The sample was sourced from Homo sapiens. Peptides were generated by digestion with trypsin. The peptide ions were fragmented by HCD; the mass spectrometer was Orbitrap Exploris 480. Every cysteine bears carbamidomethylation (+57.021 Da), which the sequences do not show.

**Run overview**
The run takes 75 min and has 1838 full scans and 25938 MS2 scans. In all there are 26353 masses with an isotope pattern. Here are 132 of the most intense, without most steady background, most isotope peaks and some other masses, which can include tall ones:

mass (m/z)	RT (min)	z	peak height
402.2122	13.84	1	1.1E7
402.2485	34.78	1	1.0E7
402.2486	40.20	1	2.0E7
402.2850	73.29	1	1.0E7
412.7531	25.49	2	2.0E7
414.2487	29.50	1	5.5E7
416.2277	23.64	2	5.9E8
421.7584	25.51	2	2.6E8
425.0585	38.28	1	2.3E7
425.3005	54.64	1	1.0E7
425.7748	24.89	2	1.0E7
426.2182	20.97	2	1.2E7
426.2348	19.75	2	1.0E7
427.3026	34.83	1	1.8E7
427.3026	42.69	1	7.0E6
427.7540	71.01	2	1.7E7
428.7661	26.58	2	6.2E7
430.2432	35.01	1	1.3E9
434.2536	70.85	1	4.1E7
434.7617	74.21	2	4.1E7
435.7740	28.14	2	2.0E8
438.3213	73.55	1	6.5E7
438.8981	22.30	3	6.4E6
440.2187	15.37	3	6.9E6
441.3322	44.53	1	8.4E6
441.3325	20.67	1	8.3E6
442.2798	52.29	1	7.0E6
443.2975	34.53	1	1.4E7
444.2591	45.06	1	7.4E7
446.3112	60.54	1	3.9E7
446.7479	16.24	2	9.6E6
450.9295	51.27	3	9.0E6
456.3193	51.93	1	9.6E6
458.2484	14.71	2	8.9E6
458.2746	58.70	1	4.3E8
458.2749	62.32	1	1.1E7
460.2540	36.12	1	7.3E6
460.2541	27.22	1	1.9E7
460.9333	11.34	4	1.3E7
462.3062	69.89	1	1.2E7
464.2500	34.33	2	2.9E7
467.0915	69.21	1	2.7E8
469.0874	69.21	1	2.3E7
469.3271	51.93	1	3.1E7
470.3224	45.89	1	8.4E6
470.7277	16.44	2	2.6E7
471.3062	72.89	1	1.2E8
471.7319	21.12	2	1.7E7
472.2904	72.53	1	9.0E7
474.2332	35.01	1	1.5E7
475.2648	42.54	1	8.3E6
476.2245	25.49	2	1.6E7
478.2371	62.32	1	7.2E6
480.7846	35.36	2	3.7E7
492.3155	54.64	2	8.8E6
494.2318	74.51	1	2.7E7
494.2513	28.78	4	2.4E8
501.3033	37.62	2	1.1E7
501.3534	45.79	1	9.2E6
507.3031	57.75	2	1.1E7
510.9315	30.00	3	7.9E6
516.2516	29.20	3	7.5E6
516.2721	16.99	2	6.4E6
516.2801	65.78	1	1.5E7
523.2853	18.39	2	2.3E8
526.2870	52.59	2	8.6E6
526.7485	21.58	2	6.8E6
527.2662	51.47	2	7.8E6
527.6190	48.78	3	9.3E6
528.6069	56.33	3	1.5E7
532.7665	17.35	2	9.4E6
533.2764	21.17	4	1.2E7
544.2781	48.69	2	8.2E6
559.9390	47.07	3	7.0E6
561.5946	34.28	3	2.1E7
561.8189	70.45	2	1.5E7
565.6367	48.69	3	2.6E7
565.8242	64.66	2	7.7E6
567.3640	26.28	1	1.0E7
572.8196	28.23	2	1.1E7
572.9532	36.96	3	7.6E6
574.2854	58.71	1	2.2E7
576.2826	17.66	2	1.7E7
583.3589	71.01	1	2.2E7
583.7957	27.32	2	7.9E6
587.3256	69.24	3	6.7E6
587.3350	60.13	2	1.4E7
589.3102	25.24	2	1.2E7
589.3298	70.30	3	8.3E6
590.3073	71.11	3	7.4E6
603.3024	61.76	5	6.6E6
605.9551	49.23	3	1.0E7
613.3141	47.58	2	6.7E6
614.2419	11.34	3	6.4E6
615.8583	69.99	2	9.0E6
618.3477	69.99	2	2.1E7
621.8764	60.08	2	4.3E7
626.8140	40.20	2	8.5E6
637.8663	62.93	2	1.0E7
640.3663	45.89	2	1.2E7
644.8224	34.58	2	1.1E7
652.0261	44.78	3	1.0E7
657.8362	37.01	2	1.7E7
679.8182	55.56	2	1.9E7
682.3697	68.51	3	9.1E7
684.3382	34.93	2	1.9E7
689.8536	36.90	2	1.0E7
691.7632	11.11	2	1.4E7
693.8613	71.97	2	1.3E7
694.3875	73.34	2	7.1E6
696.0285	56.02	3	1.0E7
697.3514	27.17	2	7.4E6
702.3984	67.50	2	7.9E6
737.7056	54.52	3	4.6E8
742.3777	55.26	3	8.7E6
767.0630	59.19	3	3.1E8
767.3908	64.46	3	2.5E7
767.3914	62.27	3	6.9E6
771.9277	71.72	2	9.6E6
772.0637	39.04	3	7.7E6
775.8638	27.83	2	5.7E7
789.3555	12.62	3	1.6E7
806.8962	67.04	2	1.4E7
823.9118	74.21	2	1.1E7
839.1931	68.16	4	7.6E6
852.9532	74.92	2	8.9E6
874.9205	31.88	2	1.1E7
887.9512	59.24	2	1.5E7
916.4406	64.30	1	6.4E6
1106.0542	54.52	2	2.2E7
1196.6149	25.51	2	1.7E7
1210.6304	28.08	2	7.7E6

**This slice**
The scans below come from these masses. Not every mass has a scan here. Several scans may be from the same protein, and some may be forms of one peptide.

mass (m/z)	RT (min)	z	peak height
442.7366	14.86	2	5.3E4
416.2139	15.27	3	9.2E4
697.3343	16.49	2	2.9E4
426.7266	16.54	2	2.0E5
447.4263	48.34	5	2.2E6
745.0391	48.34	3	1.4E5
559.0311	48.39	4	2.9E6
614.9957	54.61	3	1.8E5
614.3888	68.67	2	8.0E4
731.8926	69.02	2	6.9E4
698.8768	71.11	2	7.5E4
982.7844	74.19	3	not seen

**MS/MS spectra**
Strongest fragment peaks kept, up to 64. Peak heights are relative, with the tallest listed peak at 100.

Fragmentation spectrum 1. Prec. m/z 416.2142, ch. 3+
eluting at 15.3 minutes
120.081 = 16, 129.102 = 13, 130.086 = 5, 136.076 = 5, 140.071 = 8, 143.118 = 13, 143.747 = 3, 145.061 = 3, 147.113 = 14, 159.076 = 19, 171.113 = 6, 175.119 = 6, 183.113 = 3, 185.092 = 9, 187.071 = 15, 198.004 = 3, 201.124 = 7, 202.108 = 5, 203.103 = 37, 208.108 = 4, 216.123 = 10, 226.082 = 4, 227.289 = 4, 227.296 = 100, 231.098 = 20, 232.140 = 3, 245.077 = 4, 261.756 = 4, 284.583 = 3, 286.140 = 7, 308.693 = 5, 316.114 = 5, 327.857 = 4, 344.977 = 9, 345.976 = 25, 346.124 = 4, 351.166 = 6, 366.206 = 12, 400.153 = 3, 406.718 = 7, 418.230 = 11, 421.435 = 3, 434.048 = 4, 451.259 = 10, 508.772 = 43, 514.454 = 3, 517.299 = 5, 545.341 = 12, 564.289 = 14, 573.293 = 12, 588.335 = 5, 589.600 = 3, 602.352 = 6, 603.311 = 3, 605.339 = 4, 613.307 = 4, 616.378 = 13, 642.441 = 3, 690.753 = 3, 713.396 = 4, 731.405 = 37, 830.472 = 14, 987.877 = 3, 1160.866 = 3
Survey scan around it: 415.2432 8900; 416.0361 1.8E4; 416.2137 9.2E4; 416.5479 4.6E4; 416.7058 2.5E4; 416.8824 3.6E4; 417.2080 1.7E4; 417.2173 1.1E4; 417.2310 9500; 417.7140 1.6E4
Best candidate: TEDAVDAERLK
Reliability: 99%
Fragment annotation:
* 147.11 = y1+
* 545.34 = y4+
* 616.38 = y5+
* 308.69 = y5++
* 731.41 = y6+
* 366.21 = y6++
* 830.47 = y7+
* 451.26 = y8++
* 508.77 = y9++
* 573.29 = y10++
* 231.10 = b2+
* 346.12 = b3+
* 129.10 = y1-H2O+
* 130.09 = y1-NH3+
* 713.40 = y6-H2O+
* 564.29 = y10-H2O++
* 203.10 = a2+
* 286.14 = int DAV
* 316.11 = int EDA

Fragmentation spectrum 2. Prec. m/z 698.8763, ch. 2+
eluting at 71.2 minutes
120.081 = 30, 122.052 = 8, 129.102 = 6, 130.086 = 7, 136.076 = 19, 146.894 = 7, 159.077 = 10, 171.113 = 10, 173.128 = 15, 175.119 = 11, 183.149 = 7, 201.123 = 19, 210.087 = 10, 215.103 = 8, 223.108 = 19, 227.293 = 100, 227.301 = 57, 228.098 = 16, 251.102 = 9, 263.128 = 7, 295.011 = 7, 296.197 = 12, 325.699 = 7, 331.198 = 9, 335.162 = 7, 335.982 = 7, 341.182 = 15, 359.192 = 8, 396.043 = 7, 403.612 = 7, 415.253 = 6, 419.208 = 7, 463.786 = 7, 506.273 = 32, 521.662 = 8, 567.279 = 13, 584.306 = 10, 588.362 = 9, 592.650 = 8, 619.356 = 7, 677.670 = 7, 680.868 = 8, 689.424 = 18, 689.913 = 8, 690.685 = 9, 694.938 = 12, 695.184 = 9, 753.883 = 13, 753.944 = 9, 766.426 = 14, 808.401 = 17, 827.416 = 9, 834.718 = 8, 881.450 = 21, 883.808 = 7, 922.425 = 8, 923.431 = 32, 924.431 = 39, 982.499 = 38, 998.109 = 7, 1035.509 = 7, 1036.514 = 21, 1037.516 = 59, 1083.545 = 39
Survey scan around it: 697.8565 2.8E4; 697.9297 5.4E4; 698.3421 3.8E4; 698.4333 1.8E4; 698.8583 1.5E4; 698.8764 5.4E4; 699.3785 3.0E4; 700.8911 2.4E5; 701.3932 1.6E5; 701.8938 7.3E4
Best candidate: LSITTDFIPSFR
Reliability: 99%
Fragment annotation:
* 175.12 = y1+
* 506.27 = y4+
* 619.36 = y5+
* 766.43 = y6+
* 881.45 = y7+
* 982.50 = y8+
* 1083.55 = y9+
* 201.12 = b2+
* 415.25 = b4+
* 296.20 = b3-H2O+
* 173.13 = a2+
* 120.08 = Imm-F

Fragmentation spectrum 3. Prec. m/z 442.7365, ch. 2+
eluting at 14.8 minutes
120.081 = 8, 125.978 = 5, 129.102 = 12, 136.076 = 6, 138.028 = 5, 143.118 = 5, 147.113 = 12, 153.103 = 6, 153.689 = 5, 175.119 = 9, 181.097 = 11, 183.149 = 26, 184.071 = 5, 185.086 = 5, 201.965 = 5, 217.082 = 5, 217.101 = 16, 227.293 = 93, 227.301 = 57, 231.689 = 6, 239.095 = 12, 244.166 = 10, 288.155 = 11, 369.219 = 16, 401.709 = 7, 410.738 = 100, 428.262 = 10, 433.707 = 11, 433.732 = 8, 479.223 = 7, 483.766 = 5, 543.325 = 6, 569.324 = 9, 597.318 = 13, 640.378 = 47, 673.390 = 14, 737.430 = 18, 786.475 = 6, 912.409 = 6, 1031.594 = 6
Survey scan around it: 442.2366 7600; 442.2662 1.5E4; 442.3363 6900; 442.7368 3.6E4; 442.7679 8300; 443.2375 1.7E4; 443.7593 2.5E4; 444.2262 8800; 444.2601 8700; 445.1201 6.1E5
Best candidate: M(ox)PPRVPTA
Reliability: 99%
Fragment annotation:
* 288.16 = y3+
* 543.33 = y5+
* 640.38 = y6+
* 737.43 = y7+
* 369.22 = y7++
* 597.32 = b5+
* 181.10 = b2-CH4SO+
* 217.10 = a2+
* 569.32 = a5+
* 410.74 = parent-CH4SO++
* 433.73 = parent-H2O++

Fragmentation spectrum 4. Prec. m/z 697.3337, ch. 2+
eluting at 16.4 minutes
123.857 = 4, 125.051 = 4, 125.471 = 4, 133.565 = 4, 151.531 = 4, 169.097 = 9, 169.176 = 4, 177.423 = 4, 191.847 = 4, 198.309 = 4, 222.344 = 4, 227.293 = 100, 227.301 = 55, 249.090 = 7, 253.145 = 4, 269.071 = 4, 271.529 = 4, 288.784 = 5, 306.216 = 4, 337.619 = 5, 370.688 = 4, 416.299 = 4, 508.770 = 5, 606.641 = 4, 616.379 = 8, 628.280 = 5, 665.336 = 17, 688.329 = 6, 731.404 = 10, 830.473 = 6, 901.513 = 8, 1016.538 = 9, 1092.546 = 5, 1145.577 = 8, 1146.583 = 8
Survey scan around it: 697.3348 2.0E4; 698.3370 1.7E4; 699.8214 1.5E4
Against scan 1, the neutral mass is about 147.03 Da heavier. The peaks in common include that scan's y5+, y6+, y7+ and y9++.
Best candidate: M(ox)TEDAVDAERLK
Reliability: 99%
Fragment annotation:
* 416.30 = y3+
* 616.38 = y5+
* 731.40 = y6+
* 830.47 = y7+
* 901.51 = y8+
* 1016.54 = y9+
* 508.77 = y9++
* 1145.58 = y10+
* 249.09 = b2+
* 665.34 = parent-CH4SO++
* 688.33 = parent-H2O++
* 1146.58 = y10+ iso1

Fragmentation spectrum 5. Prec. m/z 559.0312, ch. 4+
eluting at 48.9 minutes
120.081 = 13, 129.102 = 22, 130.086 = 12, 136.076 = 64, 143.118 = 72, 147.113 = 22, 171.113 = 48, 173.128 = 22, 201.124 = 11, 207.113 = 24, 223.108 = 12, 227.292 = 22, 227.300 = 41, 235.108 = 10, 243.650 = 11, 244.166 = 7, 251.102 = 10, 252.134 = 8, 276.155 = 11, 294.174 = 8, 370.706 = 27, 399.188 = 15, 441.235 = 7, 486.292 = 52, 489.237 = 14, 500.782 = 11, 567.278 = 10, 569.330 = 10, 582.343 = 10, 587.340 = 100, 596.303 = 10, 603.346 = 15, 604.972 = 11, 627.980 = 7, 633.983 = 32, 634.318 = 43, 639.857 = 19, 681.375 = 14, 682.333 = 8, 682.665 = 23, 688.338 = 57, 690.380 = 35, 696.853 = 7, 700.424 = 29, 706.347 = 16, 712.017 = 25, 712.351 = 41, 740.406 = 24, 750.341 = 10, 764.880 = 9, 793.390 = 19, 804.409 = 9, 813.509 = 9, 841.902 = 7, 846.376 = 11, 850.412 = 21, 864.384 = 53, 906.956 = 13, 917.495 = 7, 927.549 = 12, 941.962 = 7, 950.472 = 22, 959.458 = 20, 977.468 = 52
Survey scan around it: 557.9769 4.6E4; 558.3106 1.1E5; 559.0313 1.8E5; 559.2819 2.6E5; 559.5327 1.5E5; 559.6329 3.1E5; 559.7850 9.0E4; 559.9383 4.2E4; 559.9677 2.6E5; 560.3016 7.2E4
Best candidate: VAYSLNGHEFDFIHDVNKK
Reliability: 99%
Fragment annotation:
* 147.11 = y1+
* 603.35 = y5+
* 740.41 = y6+
* 370.71 = y6++
* 500.78 = y8++
* 764.88 = y12++
* 793.39 = y13++
* 850.41 = y14++
* 567.28 = y14+++
* 906.96 = y15++
* 604.97 = y15+++
* 950.47 = y16++
* 633.98 = y16+++
* 688.34 = y17+++
* 712.02 = y18+++
* 171.11 = b2+
* 129.10 = y1-H2O+
* 130.09 = y1-NH3+
* 841.90 = y14-NH3++
* 941.96 = y16-NH3++
* 143.12 = a2+
* 173.13 = int SL-CO
* 201.12 = int SL
* 207.11 = int AY-CO
* 223.11 = int YS-CO
* 235.11 = int AY
* 251.10 = int YS
* 120.08 = Imm-F
* 136.08 = Imm-Y
* 634.32 = y16+++ iso1
* 712.35 = y18+++ iso1

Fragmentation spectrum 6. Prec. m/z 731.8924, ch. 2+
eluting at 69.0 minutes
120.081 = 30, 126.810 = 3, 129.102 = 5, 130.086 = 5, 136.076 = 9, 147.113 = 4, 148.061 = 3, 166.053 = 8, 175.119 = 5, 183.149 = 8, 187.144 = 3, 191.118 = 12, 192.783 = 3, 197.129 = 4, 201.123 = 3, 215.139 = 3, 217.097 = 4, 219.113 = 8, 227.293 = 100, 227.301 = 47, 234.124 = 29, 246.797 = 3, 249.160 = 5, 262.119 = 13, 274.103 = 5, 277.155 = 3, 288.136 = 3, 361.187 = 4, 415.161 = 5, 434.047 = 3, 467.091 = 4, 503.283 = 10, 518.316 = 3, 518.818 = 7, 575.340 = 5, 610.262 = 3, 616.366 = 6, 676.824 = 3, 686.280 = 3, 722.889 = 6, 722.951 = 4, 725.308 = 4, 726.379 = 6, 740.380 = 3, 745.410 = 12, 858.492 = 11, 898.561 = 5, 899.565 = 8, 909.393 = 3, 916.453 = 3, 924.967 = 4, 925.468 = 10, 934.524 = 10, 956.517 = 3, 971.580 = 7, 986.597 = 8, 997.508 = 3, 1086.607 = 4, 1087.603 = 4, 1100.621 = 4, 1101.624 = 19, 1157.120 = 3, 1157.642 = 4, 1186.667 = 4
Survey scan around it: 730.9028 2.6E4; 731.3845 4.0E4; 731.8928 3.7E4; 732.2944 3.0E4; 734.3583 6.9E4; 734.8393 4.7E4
Best candidate: FASADLIEIGLEGK
Reliability: 99%
Fragment annotation:
* 147.11 = y1+
* 503.28 = y5+
* 616.37 = y6+
* 745.41 = y7+
* 858.49 = y8+
* 971.58 = y9+
* 1086.61 = y10+
* 1157.64 = y11+
* 219.11 = b2+
* 129.10 = y1-H2O+
* 130.09 = y1-NH3+
* 288.14 = b3-H2O+
* 191.12 = a2+
* 722.89 = parent-H2O++
* 274.10 = int SAD
* 120.08 = Imm-F
* 1087.60 = y10+ iso1

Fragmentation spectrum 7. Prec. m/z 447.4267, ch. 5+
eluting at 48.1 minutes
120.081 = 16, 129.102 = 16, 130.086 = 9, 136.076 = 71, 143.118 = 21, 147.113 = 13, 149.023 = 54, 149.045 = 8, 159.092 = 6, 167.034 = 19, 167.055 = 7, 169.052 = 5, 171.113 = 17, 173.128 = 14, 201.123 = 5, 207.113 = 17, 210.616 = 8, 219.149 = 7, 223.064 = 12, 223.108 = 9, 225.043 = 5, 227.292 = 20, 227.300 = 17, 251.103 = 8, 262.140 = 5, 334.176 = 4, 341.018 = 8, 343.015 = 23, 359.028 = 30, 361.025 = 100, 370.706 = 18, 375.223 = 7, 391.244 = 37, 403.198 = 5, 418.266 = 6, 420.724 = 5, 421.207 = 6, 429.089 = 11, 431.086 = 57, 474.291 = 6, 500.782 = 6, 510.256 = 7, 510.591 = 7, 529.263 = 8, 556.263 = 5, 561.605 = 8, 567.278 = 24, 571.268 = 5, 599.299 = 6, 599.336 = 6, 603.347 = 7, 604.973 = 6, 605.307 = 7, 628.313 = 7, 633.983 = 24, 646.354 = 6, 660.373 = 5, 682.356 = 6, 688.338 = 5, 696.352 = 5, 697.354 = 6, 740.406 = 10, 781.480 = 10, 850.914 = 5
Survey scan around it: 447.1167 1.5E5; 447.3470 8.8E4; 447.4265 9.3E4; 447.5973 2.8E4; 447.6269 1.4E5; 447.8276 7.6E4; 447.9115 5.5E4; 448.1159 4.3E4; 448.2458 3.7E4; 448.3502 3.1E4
Same neutral mass as scan 5, in a different charge state. The peaks in common include that scan's y5+, y6+, y6++, y8++, y14+++, y15+++, y16+++ and y17+++.
Best candidate: VAYSLNGHEFDFIHDVNKK
Reliability: 99%
Fragment annotation:
* 147.11 = y1+
* 603.35 = y5+
* 740.41 = y6+
* 370.71 = y6++
* 500.78 = y8++
* 696.35 = y11++
* 510.26 = y12+++
* 529.26 = y13+++
* 567.28 = y14+++
* 604.97 = y15+++
* 633.98 = y16+++
* 688.34 = y17+++
* 171.11 = b2+
* 334.18 = b3+
* 421.21 = b4+
* 129.10 = y1-H2O+
* 130.09 = y1-NH3+
* 403.20 = b4-H2O+
* 143.12 = a2+
* 120.08 = Imm-F
* 136.08 = Imm-Y
* 510.59 = y12+++ iso1
* 605.31 = y15+++ iso1

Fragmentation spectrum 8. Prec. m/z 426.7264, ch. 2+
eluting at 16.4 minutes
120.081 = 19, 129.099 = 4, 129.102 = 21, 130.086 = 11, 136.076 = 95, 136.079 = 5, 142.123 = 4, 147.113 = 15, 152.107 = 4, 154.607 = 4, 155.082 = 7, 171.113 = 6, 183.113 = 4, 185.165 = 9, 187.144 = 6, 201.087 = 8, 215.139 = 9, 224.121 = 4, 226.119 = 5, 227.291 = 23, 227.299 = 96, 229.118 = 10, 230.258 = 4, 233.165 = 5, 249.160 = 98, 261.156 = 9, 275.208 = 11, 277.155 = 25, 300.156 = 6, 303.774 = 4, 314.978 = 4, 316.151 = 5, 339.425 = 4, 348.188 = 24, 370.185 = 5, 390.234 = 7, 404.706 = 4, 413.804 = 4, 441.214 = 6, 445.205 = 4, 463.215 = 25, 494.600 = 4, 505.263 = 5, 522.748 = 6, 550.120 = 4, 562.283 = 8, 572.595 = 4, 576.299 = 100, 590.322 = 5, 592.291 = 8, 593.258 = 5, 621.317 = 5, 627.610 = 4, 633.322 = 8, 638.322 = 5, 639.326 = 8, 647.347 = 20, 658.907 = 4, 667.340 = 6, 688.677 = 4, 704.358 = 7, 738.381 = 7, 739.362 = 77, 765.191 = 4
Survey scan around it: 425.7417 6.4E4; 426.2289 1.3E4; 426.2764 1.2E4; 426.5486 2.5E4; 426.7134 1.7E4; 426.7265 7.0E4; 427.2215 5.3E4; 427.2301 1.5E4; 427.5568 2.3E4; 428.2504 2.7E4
Best candidate: LYLDSNK
Reliability: 99%
Fragment annotation:
* 147.11 = y1+
* 261.16 = y2+
* 348.19 = y3+
* 463.22 = y4+
* 576.30 = y5+
* 739.36 = y6+
* 370.19 = y6++
* 277.16 = b2+
* 390.23 = b3+
* 505.26 = b4+
* 129.10 = y1-H2O+
* 130.09 = y1-NH3+
* 445.21 = y4-H2O+
* 249.16 = a2+
* 229.12 = int LD
* 316.15 = int LDS
* 136.08 = Imm-Y

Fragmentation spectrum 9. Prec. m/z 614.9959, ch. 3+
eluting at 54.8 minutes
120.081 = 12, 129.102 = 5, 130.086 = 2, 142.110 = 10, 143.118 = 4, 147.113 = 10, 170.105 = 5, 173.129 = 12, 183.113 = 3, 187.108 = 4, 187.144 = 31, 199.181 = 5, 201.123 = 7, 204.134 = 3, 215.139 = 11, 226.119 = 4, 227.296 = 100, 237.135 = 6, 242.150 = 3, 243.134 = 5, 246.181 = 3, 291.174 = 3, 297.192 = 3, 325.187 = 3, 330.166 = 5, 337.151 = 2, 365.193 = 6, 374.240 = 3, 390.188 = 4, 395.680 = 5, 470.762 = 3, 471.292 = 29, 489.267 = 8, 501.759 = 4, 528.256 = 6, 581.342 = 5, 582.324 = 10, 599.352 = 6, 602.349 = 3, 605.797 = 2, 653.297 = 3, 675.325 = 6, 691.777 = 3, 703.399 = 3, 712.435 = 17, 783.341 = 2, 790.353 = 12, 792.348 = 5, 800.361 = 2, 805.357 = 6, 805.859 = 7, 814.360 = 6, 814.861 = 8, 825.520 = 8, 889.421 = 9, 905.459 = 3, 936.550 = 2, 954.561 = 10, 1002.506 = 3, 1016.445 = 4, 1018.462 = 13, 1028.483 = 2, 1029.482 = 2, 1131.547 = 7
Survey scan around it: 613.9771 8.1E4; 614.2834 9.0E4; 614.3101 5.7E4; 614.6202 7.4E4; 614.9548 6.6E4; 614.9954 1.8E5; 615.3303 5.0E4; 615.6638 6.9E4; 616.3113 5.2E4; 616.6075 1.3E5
Best candidate: VHQYFN(deam)VELIQPGAVK
Reliability: 99%
Fragment annotation:
* 147.11 = y1+
* 246.18 = y2+
* 374.24 = y4+
* 471.29 = y5+
* 599.35 = y6+
* 712.44 = y7+
* 825.52 = y8+
* 954.56 = y9+
* 237.14 = b2+
* 365.19 = b3+
* 528.26 = b4+
* 675.33 = b5+
* 790.35 = b6+
* 395.68 = b6++
* 889.42 = b7+
* 1018.46 = b8+
* 1131.55 = b9+
* 129.10 = y1-H2O+
* 130.09 = y1-NH3+
* 582.32 = y6-NH3+
* 936.55 = y9-H2O+
* 226.12 = int PGA
* 325.19 = int PGAV
* 120.08 = Imm-F

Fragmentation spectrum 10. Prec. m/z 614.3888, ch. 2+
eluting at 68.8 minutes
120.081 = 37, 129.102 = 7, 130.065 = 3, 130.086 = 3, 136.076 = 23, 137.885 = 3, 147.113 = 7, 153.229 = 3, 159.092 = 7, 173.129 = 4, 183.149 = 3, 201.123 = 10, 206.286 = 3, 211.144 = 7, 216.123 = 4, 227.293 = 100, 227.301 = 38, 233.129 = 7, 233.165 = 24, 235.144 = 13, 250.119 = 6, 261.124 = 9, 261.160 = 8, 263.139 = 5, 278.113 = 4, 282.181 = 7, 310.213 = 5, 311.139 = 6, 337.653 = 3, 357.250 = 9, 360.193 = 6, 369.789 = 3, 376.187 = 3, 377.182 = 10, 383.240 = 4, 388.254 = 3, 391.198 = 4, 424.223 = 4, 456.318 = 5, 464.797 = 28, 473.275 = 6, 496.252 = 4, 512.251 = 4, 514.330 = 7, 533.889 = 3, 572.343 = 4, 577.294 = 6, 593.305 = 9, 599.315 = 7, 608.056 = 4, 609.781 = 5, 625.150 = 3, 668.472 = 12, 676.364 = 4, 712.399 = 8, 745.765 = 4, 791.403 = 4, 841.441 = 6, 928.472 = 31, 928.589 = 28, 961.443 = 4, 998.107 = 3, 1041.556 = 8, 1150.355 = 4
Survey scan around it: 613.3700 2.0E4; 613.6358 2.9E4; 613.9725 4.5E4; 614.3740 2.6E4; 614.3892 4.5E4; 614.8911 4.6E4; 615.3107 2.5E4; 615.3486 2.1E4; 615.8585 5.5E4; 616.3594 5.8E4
Best candidate: LSVPYVIVPLK
Reliability: 99%
Fragment annotation:
* 147.11 = y1+
* 357.25 = y3+
* 456.32 = y4+
* 668.47 = y6+
* 928.59 = y8+
* 464.80 = y8++
* 514.33 = y9++
* 201.12 = b2+
* 129.10 = y1-H2O+
* 130.09 = y1-NH3+
* 282.18 = b3-H2O+
* 173.13 = a2+
* 310.21 = int IVP
* 360.19 = int VPY
* 473.28 = int PYVI
* 572.34 = int PYVIV
* 136.08 = Imm-Y

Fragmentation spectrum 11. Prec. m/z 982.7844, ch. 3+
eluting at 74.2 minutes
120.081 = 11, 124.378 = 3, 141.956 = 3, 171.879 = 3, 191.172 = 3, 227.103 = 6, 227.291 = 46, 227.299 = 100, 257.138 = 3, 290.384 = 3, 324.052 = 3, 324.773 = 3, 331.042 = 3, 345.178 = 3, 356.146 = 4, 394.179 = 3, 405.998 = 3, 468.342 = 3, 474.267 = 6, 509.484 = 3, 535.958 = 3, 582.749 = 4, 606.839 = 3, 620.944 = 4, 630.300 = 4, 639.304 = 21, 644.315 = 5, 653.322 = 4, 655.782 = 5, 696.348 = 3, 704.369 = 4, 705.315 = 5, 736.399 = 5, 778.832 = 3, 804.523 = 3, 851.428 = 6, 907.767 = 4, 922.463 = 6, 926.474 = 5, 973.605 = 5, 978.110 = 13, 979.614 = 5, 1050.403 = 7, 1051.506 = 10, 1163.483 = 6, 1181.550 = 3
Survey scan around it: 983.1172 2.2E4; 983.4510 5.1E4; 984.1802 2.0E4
Best candidate: NEGEGAYEAELFVM(ox)IPEEADYVGIER
Reliability: 90%
Fragment annotation:
* 474.27 = y4+
* 736.40 = y6+
* 851.43 = y7+
* 922.46 = y8+
* 1051.51 = y9+
* 639.30 = y11++
* 1050.40 = b10+
* 1163.48 = b11+
* 630.30 = y11-H2O++
* 356.15 = int PEE
* 394.18 = int FVM(ox)
* 120.08 = Imm-F

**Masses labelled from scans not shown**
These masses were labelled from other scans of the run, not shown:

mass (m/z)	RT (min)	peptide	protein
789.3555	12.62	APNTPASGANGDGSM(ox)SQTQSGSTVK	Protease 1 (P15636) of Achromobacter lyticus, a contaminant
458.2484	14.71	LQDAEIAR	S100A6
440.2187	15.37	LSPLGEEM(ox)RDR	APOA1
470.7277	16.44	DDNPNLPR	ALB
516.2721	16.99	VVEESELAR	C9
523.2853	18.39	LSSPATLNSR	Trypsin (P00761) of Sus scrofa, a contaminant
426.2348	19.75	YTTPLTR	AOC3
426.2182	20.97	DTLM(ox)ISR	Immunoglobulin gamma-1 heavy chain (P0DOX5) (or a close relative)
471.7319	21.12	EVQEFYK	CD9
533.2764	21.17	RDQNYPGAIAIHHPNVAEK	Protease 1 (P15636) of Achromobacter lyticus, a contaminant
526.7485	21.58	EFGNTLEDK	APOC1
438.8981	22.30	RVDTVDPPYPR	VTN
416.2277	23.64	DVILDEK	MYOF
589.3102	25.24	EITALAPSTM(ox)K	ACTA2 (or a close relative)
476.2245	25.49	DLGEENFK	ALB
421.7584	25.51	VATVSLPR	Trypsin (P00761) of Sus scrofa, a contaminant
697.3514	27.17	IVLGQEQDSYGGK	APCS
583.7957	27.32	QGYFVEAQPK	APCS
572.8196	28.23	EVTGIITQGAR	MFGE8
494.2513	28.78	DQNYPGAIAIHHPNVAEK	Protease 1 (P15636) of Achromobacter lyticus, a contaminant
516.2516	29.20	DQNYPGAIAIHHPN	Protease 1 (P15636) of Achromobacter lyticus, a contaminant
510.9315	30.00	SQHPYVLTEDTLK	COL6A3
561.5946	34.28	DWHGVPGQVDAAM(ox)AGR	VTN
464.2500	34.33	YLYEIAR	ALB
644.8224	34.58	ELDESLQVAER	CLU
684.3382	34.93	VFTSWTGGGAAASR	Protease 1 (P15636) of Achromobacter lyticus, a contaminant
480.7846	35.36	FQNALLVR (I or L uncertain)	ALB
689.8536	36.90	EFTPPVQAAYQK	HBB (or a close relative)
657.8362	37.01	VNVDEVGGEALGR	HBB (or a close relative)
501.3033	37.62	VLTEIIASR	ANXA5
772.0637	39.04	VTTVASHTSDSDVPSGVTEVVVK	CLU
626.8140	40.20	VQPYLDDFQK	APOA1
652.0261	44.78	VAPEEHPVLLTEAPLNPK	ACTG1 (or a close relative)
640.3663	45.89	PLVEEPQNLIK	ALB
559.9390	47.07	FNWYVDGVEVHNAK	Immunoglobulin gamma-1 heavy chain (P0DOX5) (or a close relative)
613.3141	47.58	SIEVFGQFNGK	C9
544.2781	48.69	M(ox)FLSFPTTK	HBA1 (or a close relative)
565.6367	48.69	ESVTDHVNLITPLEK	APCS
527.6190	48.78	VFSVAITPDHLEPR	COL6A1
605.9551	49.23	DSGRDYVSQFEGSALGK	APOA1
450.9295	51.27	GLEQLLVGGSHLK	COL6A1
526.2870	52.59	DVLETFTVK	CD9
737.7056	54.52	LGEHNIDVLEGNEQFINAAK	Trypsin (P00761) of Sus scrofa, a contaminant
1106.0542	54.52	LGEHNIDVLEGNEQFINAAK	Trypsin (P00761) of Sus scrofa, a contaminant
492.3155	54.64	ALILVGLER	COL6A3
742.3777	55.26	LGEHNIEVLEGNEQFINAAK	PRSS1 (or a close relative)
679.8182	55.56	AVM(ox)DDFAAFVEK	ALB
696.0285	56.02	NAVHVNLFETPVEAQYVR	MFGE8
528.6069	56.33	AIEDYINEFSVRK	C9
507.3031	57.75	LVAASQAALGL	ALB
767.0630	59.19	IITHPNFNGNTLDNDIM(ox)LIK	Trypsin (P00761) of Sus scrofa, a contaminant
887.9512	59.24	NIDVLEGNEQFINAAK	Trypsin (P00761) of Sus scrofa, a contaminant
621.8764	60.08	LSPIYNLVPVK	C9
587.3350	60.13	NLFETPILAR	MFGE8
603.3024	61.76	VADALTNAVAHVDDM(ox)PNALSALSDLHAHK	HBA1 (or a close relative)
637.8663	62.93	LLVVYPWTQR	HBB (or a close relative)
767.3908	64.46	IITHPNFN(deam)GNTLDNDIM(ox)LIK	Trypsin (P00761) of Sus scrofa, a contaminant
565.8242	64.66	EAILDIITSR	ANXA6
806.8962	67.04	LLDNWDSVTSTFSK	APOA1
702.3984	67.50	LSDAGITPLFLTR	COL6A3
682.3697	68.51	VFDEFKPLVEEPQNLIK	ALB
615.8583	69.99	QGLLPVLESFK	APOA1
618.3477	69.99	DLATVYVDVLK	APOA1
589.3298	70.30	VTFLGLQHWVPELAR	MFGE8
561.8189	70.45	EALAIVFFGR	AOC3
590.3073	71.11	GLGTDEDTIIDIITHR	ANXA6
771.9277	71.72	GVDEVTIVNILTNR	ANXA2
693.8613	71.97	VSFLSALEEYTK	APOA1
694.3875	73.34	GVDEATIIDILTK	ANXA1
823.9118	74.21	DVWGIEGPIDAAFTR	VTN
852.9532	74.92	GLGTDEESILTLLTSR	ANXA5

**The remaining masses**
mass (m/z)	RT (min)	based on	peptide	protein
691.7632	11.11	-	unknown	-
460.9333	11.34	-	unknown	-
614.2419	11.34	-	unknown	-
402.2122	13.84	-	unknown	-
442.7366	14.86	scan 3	M(ox)PPRVPTA	PRELP
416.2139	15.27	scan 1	TEDAVDAERLK	C3
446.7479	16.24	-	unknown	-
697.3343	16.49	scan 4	M(ox)TEDAVDAERLK	C3
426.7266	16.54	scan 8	LYLDSNK	PRELP
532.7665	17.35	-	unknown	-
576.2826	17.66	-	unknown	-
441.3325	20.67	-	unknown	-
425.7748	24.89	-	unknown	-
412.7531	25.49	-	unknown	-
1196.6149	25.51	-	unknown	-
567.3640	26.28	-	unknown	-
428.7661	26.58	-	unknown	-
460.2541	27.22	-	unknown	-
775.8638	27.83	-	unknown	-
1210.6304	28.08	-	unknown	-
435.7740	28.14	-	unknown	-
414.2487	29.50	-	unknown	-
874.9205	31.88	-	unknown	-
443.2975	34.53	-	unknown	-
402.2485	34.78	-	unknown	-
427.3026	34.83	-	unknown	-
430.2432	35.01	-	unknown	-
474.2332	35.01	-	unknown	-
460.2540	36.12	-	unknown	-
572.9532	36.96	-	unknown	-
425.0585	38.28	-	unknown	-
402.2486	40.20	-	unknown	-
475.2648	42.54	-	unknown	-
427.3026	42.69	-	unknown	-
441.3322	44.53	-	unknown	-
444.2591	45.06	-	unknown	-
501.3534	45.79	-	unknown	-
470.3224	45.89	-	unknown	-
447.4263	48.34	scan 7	VAYSLNGHEFDFIHDVNKK	MFGE8
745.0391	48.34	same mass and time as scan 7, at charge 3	VAYSLNGHEFDFIHDVNKK	MFGE8
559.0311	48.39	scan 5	VAYSLNGHEFDFIHDVNKK	MFGE8
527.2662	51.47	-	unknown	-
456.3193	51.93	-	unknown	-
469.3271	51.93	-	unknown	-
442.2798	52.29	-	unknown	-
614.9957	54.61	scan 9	VHQYFN(deam)VELIQPGAVK	C3
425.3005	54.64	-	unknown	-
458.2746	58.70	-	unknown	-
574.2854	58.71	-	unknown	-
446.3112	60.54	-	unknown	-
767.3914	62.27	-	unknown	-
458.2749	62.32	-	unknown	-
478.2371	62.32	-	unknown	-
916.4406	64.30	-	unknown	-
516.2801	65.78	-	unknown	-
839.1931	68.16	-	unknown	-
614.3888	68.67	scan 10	LSVPYVIVPLK	C3
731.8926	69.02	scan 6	FASADLIEIGLEGK	APOB
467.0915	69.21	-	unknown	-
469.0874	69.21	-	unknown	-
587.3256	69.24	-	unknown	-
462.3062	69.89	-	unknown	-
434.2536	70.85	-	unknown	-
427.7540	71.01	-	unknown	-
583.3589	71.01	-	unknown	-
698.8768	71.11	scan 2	LSITTDFIPSFR	C3
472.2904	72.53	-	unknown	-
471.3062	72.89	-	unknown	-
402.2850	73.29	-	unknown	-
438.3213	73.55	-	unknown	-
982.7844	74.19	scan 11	NEGEGAYEAELFVM(ox)IPEEADYVGIER	ITGA8
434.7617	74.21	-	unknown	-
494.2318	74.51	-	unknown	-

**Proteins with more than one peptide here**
- Scans 1, 2, 4, 9 and 10: 5 peptides of Complement C3 (C3, P01024). These scans cover residues 519-530, 894-904, 990-1001 and 1463-1478 of its 1663 residues.
- Scans 3 and 8: 2 peptides of Prolargin (PRELP, P51888). These scans cover residues 236-243 and 247-253 of its 382 residues.